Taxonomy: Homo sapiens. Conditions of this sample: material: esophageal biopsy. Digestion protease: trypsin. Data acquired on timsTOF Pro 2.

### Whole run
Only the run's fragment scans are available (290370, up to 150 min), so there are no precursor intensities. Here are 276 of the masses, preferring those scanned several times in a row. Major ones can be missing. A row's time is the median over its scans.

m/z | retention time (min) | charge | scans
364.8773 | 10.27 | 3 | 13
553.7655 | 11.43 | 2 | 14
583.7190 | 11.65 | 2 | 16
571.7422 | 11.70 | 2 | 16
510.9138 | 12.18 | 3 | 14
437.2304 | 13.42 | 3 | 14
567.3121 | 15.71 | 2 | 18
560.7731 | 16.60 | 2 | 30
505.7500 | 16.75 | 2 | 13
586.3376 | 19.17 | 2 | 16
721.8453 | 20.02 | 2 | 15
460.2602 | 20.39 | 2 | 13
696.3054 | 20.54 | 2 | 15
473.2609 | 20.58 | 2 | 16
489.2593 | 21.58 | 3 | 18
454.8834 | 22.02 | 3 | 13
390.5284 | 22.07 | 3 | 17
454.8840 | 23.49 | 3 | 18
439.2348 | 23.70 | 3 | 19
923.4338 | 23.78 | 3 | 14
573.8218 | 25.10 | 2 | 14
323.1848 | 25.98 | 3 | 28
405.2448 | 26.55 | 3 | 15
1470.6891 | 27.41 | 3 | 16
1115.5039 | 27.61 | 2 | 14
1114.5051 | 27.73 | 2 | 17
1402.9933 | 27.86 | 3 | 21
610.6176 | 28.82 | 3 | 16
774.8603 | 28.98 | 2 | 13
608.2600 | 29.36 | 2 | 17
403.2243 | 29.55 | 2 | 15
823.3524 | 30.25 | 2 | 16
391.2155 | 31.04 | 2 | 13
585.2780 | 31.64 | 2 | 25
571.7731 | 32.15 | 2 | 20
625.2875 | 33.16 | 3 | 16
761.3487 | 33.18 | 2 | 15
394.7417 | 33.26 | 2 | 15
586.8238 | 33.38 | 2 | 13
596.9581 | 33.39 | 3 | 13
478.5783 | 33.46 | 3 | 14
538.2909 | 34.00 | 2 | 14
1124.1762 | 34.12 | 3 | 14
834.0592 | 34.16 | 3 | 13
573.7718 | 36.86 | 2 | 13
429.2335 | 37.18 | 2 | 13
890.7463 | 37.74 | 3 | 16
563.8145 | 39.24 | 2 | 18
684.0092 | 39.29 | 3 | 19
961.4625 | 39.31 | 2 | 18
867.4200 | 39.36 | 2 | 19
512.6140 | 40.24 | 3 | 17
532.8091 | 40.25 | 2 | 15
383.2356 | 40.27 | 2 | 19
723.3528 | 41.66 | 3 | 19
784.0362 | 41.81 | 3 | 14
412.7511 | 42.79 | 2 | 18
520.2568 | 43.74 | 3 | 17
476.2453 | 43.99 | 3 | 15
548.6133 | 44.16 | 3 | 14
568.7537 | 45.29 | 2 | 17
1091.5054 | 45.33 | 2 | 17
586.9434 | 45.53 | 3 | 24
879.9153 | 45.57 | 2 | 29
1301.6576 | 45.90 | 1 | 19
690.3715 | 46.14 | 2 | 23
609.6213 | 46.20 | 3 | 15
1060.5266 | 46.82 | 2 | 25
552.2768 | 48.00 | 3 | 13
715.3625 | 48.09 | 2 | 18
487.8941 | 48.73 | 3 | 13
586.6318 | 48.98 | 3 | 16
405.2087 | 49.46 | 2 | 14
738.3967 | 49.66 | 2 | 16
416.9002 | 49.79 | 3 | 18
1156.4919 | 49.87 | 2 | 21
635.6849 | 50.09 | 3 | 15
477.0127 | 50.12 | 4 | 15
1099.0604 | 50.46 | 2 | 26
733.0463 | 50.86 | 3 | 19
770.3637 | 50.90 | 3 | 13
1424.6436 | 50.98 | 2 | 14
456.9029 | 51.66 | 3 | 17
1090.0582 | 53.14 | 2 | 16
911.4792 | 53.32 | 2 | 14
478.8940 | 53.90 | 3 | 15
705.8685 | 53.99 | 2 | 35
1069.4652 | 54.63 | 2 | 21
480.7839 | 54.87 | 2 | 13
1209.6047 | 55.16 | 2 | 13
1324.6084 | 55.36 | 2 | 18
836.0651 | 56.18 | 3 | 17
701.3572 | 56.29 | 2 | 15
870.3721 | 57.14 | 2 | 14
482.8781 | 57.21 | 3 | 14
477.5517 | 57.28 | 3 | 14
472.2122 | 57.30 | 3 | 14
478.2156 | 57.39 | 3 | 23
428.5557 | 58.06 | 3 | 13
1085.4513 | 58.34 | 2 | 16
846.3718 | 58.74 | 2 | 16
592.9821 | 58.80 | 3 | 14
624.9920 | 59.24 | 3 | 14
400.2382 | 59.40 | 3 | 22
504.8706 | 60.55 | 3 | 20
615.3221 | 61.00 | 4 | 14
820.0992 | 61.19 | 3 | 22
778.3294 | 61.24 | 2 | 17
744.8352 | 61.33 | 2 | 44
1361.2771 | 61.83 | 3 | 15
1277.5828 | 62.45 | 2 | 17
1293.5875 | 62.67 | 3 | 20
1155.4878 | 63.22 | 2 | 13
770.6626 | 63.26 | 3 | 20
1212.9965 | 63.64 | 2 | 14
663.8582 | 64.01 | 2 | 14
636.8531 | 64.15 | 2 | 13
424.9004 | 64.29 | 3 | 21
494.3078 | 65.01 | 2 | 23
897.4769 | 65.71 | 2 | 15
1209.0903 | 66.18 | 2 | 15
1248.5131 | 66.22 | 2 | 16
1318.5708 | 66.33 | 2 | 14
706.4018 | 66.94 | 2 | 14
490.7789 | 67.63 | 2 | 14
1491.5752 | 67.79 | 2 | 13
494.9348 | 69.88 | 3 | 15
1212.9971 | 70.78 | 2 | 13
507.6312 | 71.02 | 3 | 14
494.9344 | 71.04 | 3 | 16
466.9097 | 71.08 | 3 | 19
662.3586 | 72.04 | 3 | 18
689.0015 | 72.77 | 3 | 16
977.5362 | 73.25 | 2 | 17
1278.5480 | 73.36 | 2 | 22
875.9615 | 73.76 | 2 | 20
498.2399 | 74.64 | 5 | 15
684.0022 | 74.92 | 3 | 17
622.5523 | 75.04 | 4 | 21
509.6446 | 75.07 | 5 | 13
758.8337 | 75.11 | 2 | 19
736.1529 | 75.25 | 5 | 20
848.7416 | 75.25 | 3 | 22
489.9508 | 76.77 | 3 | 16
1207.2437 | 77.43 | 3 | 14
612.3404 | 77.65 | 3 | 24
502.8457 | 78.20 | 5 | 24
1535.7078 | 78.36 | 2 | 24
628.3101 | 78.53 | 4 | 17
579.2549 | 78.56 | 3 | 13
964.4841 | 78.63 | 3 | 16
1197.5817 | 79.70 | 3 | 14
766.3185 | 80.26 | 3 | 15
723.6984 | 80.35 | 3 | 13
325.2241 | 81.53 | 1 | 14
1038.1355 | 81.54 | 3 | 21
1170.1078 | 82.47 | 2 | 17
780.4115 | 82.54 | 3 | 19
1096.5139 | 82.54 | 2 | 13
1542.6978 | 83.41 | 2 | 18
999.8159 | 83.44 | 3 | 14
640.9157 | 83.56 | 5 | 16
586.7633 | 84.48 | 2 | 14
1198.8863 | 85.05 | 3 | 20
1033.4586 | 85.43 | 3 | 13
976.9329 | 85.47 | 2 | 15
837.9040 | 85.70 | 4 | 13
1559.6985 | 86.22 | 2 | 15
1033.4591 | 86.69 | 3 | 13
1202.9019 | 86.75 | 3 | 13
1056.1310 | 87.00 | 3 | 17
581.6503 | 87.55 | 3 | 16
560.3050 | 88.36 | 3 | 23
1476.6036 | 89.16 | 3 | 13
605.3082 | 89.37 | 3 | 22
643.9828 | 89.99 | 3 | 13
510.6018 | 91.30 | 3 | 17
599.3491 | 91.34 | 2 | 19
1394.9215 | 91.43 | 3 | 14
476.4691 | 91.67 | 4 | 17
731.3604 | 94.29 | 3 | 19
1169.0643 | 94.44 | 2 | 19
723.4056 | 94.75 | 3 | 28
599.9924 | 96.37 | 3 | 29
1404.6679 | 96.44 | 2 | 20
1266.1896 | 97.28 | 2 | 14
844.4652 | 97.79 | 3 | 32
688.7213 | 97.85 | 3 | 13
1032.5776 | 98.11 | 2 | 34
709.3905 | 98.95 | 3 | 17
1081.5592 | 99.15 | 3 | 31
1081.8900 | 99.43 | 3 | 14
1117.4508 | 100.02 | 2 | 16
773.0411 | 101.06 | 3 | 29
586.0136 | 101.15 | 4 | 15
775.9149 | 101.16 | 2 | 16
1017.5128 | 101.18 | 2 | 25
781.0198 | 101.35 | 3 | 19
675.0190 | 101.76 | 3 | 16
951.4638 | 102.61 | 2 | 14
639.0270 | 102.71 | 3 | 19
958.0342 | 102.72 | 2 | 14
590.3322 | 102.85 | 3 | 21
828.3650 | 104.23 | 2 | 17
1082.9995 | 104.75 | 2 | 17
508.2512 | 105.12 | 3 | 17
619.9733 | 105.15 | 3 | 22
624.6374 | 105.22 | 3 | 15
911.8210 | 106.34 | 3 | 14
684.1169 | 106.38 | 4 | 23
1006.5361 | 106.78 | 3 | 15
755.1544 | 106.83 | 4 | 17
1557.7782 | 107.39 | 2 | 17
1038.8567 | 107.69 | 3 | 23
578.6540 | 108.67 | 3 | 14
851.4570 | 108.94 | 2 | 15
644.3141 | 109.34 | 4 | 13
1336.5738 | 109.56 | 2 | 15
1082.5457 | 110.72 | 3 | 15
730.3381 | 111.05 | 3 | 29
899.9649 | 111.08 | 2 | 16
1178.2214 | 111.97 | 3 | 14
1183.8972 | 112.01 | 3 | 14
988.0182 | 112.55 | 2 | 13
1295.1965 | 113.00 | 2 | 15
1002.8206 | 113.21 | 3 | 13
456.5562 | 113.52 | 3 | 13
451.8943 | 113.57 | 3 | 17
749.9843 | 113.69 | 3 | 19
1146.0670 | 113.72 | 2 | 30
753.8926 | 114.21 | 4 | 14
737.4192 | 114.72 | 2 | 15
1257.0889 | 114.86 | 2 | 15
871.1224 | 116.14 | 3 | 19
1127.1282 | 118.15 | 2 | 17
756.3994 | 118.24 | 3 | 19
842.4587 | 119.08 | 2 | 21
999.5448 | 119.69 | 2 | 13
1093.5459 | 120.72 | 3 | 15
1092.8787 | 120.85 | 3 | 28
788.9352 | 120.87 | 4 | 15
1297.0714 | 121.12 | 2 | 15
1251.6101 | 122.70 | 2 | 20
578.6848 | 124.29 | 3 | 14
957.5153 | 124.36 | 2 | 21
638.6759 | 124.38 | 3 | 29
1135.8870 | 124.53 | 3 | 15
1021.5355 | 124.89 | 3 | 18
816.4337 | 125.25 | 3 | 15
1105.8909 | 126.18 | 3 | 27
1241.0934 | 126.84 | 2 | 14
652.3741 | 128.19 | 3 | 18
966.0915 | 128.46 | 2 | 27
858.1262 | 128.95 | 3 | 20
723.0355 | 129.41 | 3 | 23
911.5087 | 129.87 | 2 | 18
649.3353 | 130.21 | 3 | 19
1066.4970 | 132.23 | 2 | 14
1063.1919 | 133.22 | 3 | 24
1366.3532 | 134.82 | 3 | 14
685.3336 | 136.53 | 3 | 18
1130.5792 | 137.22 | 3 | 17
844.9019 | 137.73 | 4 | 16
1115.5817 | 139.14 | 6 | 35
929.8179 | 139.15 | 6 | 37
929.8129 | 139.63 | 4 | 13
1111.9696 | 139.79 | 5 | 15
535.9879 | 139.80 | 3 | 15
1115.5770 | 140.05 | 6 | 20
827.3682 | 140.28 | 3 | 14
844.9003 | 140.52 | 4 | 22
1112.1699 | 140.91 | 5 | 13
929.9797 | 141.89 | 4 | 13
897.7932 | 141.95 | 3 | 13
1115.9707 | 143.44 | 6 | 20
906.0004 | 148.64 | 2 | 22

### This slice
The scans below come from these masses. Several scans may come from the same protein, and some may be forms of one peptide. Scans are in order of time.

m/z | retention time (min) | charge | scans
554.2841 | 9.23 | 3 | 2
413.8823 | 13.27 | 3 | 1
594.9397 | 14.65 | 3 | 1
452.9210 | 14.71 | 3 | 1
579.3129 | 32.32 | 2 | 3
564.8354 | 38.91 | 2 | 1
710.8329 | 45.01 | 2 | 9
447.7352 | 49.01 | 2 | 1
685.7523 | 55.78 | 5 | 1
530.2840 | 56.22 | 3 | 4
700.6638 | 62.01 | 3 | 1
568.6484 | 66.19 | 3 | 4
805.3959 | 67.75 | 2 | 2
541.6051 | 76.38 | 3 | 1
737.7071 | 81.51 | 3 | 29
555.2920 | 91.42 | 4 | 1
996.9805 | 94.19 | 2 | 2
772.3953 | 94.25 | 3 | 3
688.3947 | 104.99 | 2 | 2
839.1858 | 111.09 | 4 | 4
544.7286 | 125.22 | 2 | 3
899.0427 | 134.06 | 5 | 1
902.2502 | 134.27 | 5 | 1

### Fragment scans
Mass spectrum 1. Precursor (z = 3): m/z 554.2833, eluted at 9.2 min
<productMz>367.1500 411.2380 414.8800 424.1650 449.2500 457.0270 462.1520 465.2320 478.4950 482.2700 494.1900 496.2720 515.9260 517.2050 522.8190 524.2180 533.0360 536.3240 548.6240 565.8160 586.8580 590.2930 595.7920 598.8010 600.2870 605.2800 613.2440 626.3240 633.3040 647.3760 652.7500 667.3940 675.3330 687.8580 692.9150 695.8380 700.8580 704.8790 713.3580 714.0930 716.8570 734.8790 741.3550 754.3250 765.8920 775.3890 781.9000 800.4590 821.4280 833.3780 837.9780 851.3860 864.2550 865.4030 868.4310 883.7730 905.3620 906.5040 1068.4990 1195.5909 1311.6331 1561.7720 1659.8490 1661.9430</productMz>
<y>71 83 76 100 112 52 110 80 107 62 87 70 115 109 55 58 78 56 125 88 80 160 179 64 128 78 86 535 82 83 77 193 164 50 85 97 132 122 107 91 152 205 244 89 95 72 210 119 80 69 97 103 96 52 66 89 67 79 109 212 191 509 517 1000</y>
Call: VHLDKAQQN(+0.98)NVEHK
Estimated probability: 45%
Annotation:
mz,ion
626.3240,y5
741.3550,y6
1068.4990,y9
598.8010,y10²⁺
1311.6331,y11
1561.7720,y13
851.3860,y7-H2O
590.2930,y10-NH3²⁺

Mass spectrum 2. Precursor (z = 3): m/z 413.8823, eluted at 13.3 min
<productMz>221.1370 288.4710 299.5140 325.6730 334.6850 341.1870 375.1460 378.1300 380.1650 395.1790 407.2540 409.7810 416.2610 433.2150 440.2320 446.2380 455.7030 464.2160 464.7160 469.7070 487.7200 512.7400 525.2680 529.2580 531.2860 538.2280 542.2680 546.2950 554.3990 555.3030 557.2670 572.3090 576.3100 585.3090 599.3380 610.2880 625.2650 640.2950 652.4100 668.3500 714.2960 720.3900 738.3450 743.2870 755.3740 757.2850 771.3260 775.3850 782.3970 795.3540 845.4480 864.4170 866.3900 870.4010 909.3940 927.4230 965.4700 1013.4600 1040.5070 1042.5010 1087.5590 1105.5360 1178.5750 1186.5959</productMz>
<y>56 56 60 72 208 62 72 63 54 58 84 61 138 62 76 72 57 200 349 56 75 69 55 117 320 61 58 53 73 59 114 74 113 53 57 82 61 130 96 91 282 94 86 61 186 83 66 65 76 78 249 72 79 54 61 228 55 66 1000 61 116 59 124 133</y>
Call: AKLGDSHDLQR
Estimated probability: 99%
Annotation:
mz,ion
416.2610,y3
531.2860,y4
668.3500,y5
755.3740,y6
870.4010,y7
927.4230,y8
464.2160,y8²⁺
1040.5070,y9
325.6730,y5-H2O²⁺
738.3450,y6-NH3
455.7030,y8-NH3²⁺

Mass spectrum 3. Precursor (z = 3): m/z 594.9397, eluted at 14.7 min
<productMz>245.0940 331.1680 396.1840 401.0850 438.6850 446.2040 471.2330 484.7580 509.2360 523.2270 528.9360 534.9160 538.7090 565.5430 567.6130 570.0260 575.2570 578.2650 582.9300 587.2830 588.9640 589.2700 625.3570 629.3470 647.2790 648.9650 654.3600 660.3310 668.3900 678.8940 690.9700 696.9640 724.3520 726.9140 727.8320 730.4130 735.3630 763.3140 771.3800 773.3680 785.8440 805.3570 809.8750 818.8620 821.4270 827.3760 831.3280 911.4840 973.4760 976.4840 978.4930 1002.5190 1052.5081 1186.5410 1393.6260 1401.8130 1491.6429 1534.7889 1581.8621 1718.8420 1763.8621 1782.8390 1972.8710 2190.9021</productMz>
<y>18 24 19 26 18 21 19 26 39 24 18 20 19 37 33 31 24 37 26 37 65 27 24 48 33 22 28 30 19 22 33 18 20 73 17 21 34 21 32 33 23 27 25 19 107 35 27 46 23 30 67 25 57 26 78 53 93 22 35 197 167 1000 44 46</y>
Call: DGRGPM(+15.99)TGSSGGDR(+28.03)GGFK
Estimated probability: 30%
Annotation:
mz,ion
821.4270,y8
1052.5081,y11
727.8320,y15²⁺
818.8620,b17²⁺
589.2700,p-NH3³⁺

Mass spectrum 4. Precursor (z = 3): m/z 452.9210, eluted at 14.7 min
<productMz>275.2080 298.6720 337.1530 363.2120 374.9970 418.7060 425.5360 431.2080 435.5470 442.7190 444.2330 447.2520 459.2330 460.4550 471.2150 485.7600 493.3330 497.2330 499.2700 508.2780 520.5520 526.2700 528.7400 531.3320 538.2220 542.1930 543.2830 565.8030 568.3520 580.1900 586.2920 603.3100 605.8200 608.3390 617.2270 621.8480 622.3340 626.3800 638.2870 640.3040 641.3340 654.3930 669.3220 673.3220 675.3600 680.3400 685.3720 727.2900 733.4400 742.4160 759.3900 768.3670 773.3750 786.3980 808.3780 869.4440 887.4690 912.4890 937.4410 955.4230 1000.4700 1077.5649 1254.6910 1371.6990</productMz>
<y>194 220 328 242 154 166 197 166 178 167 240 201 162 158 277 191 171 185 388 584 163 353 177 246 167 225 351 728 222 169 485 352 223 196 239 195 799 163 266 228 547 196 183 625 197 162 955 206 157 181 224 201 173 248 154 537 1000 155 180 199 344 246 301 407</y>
Call: LLDKTTVSHNTK
Estimated probability: 99%
Annotation:
mz,ion
499.2700,y4
586.2920,y5
685.3720,y6
786.3980,y7
887.4690,y8
444.2330,y8²⁺
508.2780,y9²⁺
565.8030,y10²⁺
622.3340,y11²⁺
605.8200,b11²⁺
869.4440,y8-H2O
654.3930,b6-H2O
447.2520,p-NH3³⁺

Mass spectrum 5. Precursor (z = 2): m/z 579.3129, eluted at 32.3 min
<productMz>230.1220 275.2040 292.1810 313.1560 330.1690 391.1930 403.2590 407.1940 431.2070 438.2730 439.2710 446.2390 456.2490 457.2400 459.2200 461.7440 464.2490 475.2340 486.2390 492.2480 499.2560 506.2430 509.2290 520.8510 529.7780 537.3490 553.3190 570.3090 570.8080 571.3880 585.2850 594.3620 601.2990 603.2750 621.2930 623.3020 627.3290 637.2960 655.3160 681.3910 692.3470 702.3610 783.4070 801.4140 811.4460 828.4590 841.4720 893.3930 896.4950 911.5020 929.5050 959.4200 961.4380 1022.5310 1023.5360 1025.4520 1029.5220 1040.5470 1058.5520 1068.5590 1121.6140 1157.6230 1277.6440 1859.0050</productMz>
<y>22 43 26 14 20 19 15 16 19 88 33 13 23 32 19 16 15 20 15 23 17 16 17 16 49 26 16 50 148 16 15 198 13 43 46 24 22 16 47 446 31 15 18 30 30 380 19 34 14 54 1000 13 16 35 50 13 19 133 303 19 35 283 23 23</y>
Call: VETFSGVYKK
Estimated probability: 99%
Annotation:
mz,ion
275.2040,y2
438.2730,y3
537.3490,y4
594.3620,y5
681.3910,y6
828.4590,y7
929.5050,y8
1058.5520,y9
529.7780,y9²⁺
330.1690,b3
621.2930,b6
811.4460,y7-NH3
911.5020,y8-H2O
456.2490,y8-H2O²⁺
1040.5470,y9-H2O
459.2200,b4-H2O
603.2750,b6-H2O
570.3090,p-H2O²⁺
570.8080,p-NH3²⁺
1157.6230,p
407.1940,SGVY internal

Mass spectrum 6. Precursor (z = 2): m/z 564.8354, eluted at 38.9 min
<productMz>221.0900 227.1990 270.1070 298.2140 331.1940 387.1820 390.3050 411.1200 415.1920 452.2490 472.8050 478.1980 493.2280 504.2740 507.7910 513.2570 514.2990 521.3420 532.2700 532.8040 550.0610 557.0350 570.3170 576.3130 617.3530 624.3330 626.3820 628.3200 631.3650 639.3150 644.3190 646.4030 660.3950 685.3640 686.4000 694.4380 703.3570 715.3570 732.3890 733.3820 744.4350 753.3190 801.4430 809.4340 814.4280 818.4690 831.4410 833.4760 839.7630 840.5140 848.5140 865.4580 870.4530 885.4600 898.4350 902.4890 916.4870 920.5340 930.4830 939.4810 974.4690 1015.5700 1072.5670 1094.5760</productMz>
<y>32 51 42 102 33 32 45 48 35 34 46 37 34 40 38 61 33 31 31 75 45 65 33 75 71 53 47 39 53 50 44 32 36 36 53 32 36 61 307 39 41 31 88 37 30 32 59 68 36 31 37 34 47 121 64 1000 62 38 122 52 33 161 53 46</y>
Call: IIGIDLNKDK
Estimated probability: 65%
Alternative assignments: IIAVDINKDK, probability 20%
Annotation, taking the likeliest candidate:
mz,ion
504.2740,y4
617.3530,y5
732.3890,y6
902.4890,y8
1015.5700,y9
715.3570,y6-NH3
885.4600,y8-NH3

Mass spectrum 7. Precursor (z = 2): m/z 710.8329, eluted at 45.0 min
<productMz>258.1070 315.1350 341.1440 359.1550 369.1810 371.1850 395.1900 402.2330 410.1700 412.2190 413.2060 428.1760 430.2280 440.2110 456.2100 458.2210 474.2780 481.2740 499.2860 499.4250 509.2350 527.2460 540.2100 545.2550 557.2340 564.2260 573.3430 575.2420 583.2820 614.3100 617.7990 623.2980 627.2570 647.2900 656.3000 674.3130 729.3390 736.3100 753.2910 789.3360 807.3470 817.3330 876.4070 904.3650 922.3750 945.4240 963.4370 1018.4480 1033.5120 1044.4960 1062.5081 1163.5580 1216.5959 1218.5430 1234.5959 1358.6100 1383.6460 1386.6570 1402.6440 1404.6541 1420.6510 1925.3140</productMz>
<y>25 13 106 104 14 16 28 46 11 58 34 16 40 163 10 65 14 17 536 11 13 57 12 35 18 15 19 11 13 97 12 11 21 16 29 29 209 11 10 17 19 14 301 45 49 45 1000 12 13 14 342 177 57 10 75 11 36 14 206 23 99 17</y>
Call: GEATVSFDDPPSAK
Estimated probability: 99%
Annotation:
mz,ion
402.2330,y4
499.2860,y5
614.3100,y6
729.3390,y7
876.4070,y8
963.4370,y9
1062.5081,y10
1163.5580,y11
1234.5959,y12
617.7990,y12²⁺
258.1070,b3
359.1550,b4
458.2210,b5
545.2550,b6
807.3470,b8
922.3750,b9
481.2740,y5-H2O
945.4240,y9-H2O
1044.4960,y10-H2O
341.1440,b4-H2O
440.2110,b5-H2O
527.2460,b6-H2O
674.3130,b7-H2O
789.3360,b8-H2O
904.3650,b9-H2O
430.2280,a5
1420.6510,p

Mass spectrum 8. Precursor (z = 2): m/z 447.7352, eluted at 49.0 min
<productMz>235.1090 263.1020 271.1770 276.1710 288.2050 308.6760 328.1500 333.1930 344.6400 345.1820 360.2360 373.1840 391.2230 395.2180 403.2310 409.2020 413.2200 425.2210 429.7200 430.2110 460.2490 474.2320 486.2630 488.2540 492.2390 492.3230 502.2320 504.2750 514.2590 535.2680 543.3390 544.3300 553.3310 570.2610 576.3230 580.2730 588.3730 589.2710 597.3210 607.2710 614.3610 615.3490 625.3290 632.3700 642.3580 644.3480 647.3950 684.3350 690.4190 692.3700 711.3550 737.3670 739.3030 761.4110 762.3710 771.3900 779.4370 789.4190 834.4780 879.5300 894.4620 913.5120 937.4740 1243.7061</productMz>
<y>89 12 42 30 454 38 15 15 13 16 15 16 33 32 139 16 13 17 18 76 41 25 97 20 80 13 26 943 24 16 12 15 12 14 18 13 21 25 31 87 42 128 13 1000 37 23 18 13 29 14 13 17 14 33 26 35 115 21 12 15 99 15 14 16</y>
Call: DFKTDLR
Estimated probability: 99%
Annotation:
mz,ion
288.2050,y2
403.2310,y3
504.2750,y4
632.3700,y5
779.4370,y6
263.1020,b2
492.2390,b4
607.2710,b5
271.1770,y2-NH3
486.2630,y4-H2O
614.3610,y5-H2O
615.3490,y5-NH3
373.1840,b3-H2O
474.2320,b4-H2O
235.1090,a2
894.4620,p
276.1710,FK internal

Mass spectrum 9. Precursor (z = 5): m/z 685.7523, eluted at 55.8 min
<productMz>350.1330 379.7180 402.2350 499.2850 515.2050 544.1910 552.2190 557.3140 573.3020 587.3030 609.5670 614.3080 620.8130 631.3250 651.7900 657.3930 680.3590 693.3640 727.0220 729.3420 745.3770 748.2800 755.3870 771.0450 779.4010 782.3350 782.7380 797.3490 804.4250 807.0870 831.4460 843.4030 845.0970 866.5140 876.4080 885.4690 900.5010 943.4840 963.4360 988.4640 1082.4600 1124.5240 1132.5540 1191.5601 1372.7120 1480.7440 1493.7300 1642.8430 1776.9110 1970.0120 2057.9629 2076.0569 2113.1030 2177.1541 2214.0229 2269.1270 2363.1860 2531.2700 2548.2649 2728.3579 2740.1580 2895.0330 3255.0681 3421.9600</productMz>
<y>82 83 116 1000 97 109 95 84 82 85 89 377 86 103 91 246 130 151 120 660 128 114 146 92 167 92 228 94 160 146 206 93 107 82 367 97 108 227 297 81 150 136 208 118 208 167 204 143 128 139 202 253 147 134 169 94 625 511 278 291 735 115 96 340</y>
Against scan 7, this peptide measures about 2004.07 Da heavier. Shared peaks include that scan's y4, y5, y6, y7, y8 and y9. Moved by the same mass: scan 7's b4 to 2363.1860 (b22 here).
Call: TGKPM(+15.99)INLYTDKDTGKPKGEATVSFDDPPSAK
Estimated probability: 90%
Annotation:
mz,ion
402.2350,y4
499.2850,y5
614.3080,y6
729.3420,y7
876.4080,y8
963.4360,y9
1493.7300,b13
2363.1860,b22
2531.2700,b24-H2O
350.1330,SFD internal

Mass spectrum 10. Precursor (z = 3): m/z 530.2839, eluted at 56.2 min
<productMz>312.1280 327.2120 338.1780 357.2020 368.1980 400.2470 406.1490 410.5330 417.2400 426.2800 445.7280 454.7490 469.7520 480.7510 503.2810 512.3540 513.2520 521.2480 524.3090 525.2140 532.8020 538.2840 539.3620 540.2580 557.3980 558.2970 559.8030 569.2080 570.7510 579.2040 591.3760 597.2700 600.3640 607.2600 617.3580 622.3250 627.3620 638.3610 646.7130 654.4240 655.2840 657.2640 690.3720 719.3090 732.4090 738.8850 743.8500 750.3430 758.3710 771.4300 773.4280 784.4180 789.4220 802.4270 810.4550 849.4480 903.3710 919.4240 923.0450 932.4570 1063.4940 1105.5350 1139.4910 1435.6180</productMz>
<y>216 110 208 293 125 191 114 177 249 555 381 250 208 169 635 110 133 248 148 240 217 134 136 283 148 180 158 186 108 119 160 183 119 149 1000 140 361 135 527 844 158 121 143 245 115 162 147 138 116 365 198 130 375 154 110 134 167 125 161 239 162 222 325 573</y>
Call: IRGVIDM(+15.99)GNSLIER
Estimated probability: 90%
Annotation:
mz,ion
417.2400,y3
617.3580,y5
327.2120,b3
426.2800,b4
539.3620,b5
357.2020,y6-H2O²⁺

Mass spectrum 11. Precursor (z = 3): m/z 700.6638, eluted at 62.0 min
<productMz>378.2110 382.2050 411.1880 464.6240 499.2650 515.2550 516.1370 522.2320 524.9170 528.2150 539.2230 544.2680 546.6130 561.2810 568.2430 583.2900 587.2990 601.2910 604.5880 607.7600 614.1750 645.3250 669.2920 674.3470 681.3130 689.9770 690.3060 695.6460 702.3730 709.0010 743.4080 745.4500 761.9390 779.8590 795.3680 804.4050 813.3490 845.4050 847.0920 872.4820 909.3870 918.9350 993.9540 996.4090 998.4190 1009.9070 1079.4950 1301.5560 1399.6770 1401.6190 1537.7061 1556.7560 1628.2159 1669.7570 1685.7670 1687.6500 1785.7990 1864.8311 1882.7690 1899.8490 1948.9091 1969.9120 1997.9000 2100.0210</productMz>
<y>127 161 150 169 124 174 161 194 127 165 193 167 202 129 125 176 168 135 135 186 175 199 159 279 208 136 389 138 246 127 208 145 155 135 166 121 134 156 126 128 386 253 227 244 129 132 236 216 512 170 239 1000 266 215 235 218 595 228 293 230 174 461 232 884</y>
Call: LSNTQGVVSAFSTM(+31.99)M(+15.99)SVHR
Estimated probability: 80%
Annotation:
mz,ion
645.3250,y5
909.3870,y7
996.4090,y8
607.7600,y10²⁺
1301.5560,y11
1785.7990,y16
1899.8490,y17
993.9540,y18²⁺
544.2680,b5
601.2910,b6
1969.9120,y18-NH3
583.2900,b6-H2O

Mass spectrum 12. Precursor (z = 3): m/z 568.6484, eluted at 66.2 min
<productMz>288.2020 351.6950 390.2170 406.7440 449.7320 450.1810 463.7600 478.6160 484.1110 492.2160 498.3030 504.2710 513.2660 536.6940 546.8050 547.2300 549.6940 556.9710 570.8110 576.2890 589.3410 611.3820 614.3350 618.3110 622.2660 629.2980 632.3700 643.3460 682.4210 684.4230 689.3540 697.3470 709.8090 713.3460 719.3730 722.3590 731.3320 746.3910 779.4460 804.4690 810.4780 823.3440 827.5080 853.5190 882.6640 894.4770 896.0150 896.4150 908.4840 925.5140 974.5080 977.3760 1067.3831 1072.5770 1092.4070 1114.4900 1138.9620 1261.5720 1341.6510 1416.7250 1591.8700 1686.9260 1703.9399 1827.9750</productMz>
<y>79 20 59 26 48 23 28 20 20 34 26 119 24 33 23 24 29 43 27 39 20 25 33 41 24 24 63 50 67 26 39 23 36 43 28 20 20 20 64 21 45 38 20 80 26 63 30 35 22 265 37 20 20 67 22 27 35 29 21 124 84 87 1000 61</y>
Against scan 8, this peptide measures about 809.47 Da heavier. Recurring here: that scan's y2, y4, y5 and y6. Moved by the same mass: scan 8's b2 to 1072.5770 (b9 here), b5 to 1416.7250 (b12 here).
Call: LVREIAQDFKTDLR
Estimated probability: 99%
Annotation:
mz,ion
288.2020,y2
504.2710,y4
632.3700,y5
779.4460,y6
390.2170,y6²⁺
894.4770,y7
746.3910,y12²⁺
498.3030,b4
611.3820,b5
682.4210,b6
810.4780,b7
925.5140,b8
1072.5770,b9
1416.7250,b12
908.4840,b8-NH3
1703.9399,p

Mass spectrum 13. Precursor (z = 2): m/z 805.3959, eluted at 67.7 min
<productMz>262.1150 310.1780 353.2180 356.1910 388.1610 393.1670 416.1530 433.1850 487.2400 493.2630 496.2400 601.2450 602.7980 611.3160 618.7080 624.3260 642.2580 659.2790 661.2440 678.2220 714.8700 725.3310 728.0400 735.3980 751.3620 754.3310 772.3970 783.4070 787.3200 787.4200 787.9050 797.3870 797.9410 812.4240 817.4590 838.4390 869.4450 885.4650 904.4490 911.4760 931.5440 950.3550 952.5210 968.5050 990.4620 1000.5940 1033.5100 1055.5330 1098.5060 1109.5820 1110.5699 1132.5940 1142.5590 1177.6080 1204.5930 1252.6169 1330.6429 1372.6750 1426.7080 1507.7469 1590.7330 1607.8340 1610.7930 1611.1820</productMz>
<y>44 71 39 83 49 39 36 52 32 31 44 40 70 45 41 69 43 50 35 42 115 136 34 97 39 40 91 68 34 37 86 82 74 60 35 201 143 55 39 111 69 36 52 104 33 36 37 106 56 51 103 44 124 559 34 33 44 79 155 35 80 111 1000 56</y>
Call: FGGGNPELLTQM(+31.99)VSK
Estimated probability: 30%
Annotation:
mz,ion
496.2400,y4
838.4390,y7
1177.6080,y10
262.1150,b3
433.1850,b5
659.2790,b7
1330.6429,y12-H2O
416.1530,b5-NH3
642.2580,b7-NH3

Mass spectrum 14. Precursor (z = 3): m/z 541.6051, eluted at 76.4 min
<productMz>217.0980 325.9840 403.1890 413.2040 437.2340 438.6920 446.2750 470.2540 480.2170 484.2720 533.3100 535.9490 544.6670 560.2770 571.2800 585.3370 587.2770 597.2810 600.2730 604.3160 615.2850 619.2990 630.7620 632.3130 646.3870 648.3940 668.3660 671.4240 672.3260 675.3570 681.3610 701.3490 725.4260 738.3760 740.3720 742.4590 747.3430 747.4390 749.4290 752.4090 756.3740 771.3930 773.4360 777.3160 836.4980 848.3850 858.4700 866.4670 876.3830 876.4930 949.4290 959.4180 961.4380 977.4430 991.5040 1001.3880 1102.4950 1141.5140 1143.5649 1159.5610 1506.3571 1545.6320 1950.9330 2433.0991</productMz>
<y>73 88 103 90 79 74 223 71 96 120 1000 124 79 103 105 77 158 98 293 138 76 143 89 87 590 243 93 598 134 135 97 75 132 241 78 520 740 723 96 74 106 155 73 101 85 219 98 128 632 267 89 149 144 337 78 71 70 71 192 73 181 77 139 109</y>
Call: FNRDVDETISWIK
Estimated probability: 99%
Annotation:
mz,ion
446.2750,y3
533.3100,y4
646.3870,y5
747.4390,y6
876.4930,y7
991.5040,y8
681.3610,y11²⁺
738.3760,y12²⁺
632.3130,b5
747.3430,b6
876.3830,b7
438.6920,b7²⁺
977.4430,b8
858.4700,y7-H2O
615.2850,b5-NH3
959.4180,b8-H2O
480.2170,b8-H2O²⁺
604.3160,a5
848.3850,a7
949.4290,a8

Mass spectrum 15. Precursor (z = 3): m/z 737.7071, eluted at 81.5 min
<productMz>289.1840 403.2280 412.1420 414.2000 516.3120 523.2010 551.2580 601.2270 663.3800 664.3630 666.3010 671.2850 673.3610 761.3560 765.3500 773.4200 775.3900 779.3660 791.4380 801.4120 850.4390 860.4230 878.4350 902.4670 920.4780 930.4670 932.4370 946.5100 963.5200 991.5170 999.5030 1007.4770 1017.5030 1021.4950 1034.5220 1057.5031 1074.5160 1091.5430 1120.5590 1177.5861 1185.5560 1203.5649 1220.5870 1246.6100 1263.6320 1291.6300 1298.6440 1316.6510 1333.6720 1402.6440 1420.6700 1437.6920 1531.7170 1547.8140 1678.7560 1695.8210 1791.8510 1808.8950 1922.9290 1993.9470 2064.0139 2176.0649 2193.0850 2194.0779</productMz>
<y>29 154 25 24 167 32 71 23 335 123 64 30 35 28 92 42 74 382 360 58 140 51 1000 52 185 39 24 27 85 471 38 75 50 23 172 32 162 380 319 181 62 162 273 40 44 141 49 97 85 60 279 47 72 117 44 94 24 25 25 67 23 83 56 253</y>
Call: LGEHNIDVLEGNEQFINAAK
Estimated probability: 99%
Annotation:
mz,ion
289.1840,y3
403.2280,y4
516.3120,y5
663.3800,y6
791.4380,y7
920.4780,y8
1034.5220,y9
1091.5430,y10
1220.5870,y11
1333.6720,y12
551.2580,b5
779.3660,b7
878.4350,b8
991.5170,b9
1120.5590,b10
1177.5861,b11
1291.6300,b12
1420.6700,b13
1922.9290,b17
1993.9470,b18
902.4670,y8-H2O
1017.5030,y9-NH3
1074.5160,y10-NH3
1203.5649,y11-NH3
1316.6510,y12-NH3
761.3560,b7-H2O
860.4230,b8-H2O
1402.6440,b13-H2O
1678.7560,b15-NH3
1791.8510,b16-NH3
850.4390,a8
963.5200,a9
1263.6320,a12
414.2000,LEGN internal

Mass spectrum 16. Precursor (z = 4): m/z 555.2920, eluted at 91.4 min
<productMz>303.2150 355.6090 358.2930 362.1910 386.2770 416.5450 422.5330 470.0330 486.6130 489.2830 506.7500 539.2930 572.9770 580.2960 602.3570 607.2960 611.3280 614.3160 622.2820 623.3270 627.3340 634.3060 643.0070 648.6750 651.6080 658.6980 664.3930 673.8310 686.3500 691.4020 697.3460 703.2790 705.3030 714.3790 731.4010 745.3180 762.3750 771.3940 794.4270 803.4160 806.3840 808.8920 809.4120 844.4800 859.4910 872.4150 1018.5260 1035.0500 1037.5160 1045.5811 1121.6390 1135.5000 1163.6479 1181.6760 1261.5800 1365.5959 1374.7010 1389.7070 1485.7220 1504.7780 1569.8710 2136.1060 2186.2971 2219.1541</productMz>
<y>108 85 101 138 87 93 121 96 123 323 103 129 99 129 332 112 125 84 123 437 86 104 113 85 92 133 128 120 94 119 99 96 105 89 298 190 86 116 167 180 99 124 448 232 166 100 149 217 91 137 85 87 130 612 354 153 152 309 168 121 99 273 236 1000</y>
Call: M(+15.99)KQVEELYHSLLELGEKR
Estimated probability: 90%
Annotation:
mz,ion
303.2150,y2
489.2830,y4
602.3570,y5
731.4010,y6
844.4800,y7
1181.6760,y10
486.6130,y12³⁺
1037.5160,b8
1261.5800,b10
808.8920,b13²⁺
714.3790,y6-NH3
1163.6479,y10-H2O
697.3460,b6-CH4SO
622.2820,b10-H2O²⁺
539.2930,p-CH4SO⁴⁺

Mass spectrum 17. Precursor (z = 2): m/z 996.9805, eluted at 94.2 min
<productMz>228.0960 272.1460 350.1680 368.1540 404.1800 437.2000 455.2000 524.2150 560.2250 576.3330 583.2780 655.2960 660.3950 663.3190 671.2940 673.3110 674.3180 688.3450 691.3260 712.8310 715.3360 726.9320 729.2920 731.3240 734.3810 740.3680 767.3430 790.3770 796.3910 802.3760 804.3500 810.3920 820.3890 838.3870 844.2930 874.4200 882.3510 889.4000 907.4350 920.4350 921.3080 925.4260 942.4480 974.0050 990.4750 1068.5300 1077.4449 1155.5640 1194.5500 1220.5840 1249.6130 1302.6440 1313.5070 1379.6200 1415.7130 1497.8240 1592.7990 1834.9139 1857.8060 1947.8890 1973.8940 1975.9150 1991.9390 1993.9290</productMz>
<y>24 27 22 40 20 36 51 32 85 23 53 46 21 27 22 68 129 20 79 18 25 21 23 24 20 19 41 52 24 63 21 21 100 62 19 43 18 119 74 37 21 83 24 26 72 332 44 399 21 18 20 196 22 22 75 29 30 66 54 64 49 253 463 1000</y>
Call: SASSASSLFSPSSTLFSSSR
Estimated probability: 90%
Annotation:
mz,ion
583.2780,y5
1068.5300,y10
1155.5640,y11
1302.6440,y12
1415.7130,y13
874.4200,y17²⁺
1834.9139,y18
404.1800,b5
691.3260,b8
838.3870,b9
925.4260,b10
228.0960,b3-H2O
560.2250,b7-H2O
673.3110,b8-H2O
820.3890,b9-H2O

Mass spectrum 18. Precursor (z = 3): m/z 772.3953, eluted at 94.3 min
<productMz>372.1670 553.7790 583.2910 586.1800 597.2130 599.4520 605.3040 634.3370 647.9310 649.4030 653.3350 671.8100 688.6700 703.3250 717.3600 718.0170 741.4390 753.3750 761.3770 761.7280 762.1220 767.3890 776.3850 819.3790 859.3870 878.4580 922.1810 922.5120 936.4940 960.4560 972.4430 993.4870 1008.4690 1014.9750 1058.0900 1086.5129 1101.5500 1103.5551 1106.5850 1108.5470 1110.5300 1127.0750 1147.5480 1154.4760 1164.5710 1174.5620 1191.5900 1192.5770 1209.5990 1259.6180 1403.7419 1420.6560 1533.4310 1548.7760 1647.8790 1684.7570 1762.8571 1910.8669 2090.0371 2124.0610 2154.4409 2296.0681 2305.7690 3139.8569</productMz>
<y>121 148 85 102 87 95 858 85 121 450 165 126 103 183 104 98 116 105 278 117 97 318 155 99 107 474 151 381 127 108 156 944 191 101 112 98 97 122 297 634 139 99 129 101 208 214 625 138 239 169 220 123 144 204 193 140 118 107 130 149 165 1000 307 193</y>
Call: IITHPNFNGNTLDNDIM(+31.99)LIK
Estimated probability: 35%
Annotation:
mz,ion
649.4030,y5
878.4580,y7
993.4870,y8
1106.5850,y9
1101.5500,y19²⁺
1108.5470,b10
1209.5990,b11
605.3040,b11²⁺
776.3850,b14²⁺
1191.5900,b11-H2O
1192.5770,b11-NH3
653.3350,b12-NH3²⁺
767.3890,b14-H2O²⁺
1762.8571,b16-NH3

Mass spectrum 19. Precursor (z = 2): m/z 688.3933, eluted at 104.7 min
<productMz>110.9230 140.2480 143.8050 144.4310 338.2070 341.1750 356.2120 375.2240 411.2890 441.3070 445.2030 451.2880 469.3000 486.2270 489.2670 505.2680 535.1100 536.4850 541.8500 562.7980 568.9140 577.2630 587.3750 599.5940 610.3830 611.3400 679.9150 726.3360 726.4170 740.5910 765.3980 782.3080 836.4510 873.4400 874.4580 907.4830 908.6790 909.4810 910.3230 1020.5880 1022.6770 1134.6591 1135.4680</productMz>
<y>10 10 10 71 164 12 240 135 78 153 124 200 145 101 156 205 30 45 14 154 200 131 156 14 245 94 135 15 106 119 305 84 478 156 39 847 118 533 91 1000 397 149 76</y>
Call: ELILAANYLDIK
Estimated probability: 30%
Annotation:
mz,ion
375.2240,y3
836.4510,y7
907.4830,y8
1020.5880,y9
356.2120,b3
469.3000,b4
338.2070,b3-H2O
451.2880,b4-H2O
441.3070,a4
505.2680,YLDI internal

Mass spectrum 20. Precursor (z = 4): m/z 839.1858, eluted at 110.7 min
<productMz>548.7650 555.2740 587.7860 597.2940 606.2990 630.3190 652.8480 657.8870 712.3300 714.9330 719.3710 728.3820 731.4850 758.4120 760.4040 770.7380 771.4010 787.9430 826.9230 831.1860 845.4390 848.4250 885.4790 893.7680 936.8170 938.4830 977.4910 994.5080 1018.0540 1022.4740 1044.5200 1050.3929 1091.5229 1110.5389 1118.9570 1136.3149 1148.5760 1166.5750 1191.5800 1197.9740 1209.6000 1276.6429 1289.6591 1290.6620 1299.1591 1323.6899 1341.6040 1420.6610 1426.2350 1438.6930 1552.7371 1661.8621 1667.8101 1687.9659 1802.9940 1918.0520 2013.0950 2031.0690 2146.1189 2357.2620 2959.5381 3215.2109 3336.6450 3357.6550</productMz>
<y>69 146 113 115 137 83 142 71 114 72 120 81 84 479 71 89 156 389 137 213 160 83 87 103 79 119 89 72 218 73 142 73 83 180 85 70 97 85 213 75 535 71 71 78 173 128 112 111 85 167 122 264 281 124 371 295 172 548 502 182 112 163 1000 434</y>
Call: IITHPNFNGNTLDNDIM(+15.99)LIK(+27.99)LSSPATLNSR
Estimated probability: 20%
Alternative assignments: IITHPNFNGNTLDNDIM(+15.99)LIKLS(+27.99)SPATLNSR, probability 15%
Annotation, taking the likeliest candidate:
mz,ion
758.4120,y7
845.4390,y8
657.8870,y12²⁺
787.9430,y14²⁺
1687.9659,y15
1802.9940,y16
994.5080,b9
1209.6000,b11
719.3710,b13²⁺
977.4910,b9-NH3
1091.5229,b10-NH3
1191.5800,b11-H2O
652.8480,b12-H2O²⁺
1420.6610,b13-NH3
1289.6591,b23-H2O²⁺

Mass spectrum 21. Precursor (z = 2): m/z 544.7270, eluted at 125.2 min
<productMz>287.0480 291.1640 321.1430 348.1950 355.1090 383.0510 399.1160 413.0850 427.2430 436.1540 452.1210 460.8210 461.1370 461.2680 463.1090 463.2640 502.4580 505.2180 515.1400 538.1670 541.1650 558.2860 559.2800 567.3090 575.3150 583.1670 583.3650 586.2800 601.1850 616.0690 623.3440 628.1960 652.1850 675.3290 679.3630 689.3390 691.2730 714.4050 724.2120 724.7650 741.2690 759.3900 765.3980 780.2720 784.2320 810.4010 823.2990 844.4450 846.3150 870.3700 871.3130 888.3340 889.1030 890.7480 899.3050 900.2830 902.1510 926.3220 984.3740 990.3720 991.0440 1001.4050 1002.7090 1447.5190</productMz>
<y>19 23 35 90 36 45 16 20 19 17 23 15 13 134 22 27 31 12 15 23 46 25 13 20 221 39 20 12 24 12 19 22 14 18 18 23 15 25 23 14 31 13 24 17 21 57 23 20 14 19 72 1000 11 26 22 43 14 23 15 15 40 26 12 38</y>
Call: M(+15.99)MMMSLNSK
Estimated probability: 35%
Alternative assignments: MMM(+15.99)MSLNSK, probability 20%; MMMM(+15.99)SLNSK, probability 20%; MM(+15.99)MMSLNSK, probability 10%
Annotation, taking the likeliest candidate:
mz,ion
461.2680,y4
810.4010,y7
541.1650,b4
628.1960,b5
741.2690,b6

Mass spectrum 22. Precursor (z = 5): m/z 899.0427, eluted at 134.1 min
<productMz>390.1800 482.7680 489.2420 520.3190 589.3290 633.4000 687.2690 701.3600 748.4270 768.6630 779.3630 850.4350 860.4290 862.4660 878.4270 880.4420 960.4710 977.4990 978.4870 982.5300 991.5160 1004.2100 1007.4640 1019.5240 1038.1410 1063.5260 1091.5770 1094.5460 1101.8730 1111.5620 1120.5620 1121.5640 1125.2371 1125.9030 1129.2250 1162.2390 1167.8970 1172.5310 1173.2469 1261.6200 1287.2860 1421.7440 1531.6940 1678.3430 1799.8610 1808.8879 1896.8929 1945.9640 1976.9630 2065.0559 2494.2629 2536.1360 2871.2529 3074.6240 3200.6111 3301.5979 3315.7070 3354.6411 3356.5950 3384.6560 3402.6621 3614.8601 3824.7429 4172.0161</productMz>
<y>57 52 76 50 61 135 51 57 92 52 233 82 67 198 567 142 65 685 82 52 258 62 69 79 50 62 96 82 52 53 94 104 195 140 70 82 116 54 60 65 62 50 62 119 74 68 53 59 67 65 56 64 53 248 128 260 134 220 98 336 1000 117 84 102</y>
Against scan 15, this peptide measures about 2280.08 Da heavier. The peaks in common include scan 15's b7, b8, b9 and b10. Shifted by that mass: scan 15's y8 to 3200.6111 (y28 here).
Call: LGEHNIDVLEGNEQFINAAKIITHPNFNGNTLDNDIM(+15.99)LIK
Estimated probability: 90%
Annotation:
mz,ion
520.3190,y4
633.4000,y5
748.4270,y6
862.4660,y7
977.4990,y8
3200.6111,y28
779.3630,b7
390.1800,b7²⁺
878.4270,b8
991.5160,b9
1120.5620,b10
1808.8879,b16
960.4710,y8-NH3
3354.6411,y30-NH3
860.4290,b8-H2O
1531.6940,b14-NH3
1976.9630,b18-NH3
3384.6560,b31-NH3
850.4350,a8
1121.5640,b10 isotope

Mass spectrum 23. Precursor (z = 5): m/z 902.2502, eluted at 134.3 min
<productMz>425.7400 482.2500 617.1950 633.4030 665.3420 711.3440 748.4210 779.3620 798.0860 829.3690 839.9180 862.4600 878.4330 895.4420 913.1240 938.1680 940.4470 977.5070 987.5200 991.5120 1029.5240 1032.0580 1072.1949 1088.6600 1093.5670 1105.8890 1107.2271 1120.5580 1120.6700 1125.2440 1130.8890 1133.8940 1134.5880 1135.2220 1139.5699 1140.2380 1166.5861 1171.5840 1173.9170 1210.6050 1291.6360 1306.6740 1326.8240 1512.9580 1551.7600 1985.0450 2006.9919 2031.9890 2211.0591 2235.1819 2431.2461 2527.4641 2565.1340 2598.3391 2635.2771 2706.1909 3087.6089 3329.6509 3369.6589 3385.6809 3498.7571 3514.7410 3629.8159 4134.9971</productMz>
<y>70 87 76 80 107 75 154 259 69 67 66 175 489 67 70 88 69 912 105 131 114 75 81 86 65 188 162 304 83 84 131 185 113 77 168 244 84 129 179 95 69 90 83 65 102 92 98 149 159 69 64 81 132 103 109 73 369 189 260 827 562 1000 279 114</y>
Call: LGEHNIDVLEGNEQFINAAKIITHP(+15.99)NFNGNTLDNDIM(+15.99)LIK
Estimated probability: 20%
Alternative assignments: LGEHNIDVLEGNEQFINAAKIITH(+15.99)PNFNGNTLDNDIM(+15.99)LIK, probability 15%
Annotation, taking the likeliest candidate:
mz,ion
633.4030,y5
748.4210,y6
862.4600,y7
977.5070,y8
938.1680,y25³⁺
3087.6089,y27
3629.8159,y32
1210.6050,y32³⁺
779.3620,b7
878.4330,b8
991.5120,b9
1120.5580,b10
1291.6360,b12
4134.9971,b37
3369.6589,y30-H2O
3498.7571,y31-H2O

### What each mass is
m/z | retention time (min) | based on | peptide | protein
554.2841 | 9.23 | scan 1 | VHLDKAQQN(+0.98)NVEHK (only a guess) | RPS7, if the peptide is right
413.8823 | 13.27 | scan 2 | AKLGDSHDLQR | SPTAN1
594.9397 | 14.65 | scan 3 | DGRGPM(+15.99)TGSSGGDR(+28.03)GGFK (only a guess) | TAF15, if the peptide is right
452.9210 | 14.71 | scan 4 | LLDKTTVSHNTK | CYB5R1
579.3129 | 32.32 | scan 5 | VETFSGVYKK | RPS7
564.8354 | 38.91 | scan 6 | IIGIDLNKDK (uncertain) | ADH7, if the peptide is right
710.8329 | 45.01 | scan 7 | GEATVSFDDPPSAK | TAF15 (or a close relative)
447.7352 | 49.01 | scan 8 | DFKTDLR | H3-3A (or a close relative)
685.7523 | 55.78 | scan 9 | TGKPM(+15.99)INLYTDKDTGKPKGEATVSFDDPPSAK | TAF15
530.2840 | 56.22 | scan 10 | IRGVIDM(+15.99)GNSLIER | SPTAN1
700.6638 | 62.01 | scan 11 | LSNTQGVVSAFSTM(+31.99)M(+15.99)SVHR (uncertain) | ATP5PO, if the peptide is right
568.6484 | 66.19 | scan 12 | LVREIAQDFKTDLR | H3-3A (or a close relative)
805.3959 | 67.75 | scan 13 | FGGGNPELLTQM(+31.99)VSK (only a guess) | HADHA, if the peptide is right
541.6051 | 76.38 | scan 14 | FNRDVDETISWIK | SPTAN1
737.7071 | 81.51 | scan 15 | LGEHNIDVLEGNEQFINAAK | Trypsin (P00761) of Sus scrofa, a contaminant
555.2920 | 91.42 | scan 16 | M(+15.99)KQVEELYHSLLELGEKR | SPTAN1
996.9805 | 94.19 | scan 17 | SASSASSLFSPSSTLFSSSR | PUM1
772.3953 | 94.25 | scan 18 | IITHPNFNGNTLDNDIM(+31.99)LIK (only a guess) | Trypsin (P00761) of Sus scrofa, a contaminant, if the peptide is right
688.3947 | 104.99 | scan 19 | ELILAANYLDIK (only a guess) | SKP1, if the peptide is right
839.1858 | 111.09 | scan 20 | IITHPNFNGNTLDNDIM(+15.99)LIK(+27.99)LSSPATLNSR (only a guess) | Trypsin (P00761) of Sus scrofa, a contaminant, if the peptide is right
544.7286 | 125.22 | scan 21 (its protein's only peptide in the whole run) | M(+15.99)MMMSLNSK (site uncertain) | POU4F2 (rests on one peptide)
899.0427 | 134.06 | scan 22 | LGEHNIDVLEGNEQFINAAKIITHPNFNGNTLDNDIM(+15.99)LIK | Trypsin (P00761) of Sus scrofa, a contaminant
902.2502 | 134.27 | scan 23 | LGEHNIDVLEGNEQFINAAKIITHP(+15.99)NFNGNTLDNDIM(+15.99)LIK (only a guess) | Trypsin (P00761) of Sus scrofa, a contaminant, if the peptide is right

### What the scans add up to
- Scans 2, 10, 14 and 16: 4 peptides of Spectrin alpha chain, non-erythrocytic 1 (SPTAN1, Q13813). These scans cover residues 260-272, 1066-1083, 1333-1343 and 1606-1619 of its 2472 residues.
- Scans 7 and 9: 2 peptides of TATA-binding protein-associated factor 2N (TAF15, Q92804). These scans cover residues 266-297 of its 592 residues. 1 of the peptides could also come from a close relative. Scan 3 may belong here too.
- Scans 8 and 12: 2 peptides of Histone H3.3 (H3-3A, P84243). These scans cover residues 71-84 of its 136 residues. Each could also come from a close relative.
- Scans 15 and 22: 2 peptides of Trypsin (P00761, Sus scrofa), a common contaminant. These scans cover residues 58-97 of its 231 residues. Scans 18, 20 and 23 may belong here too.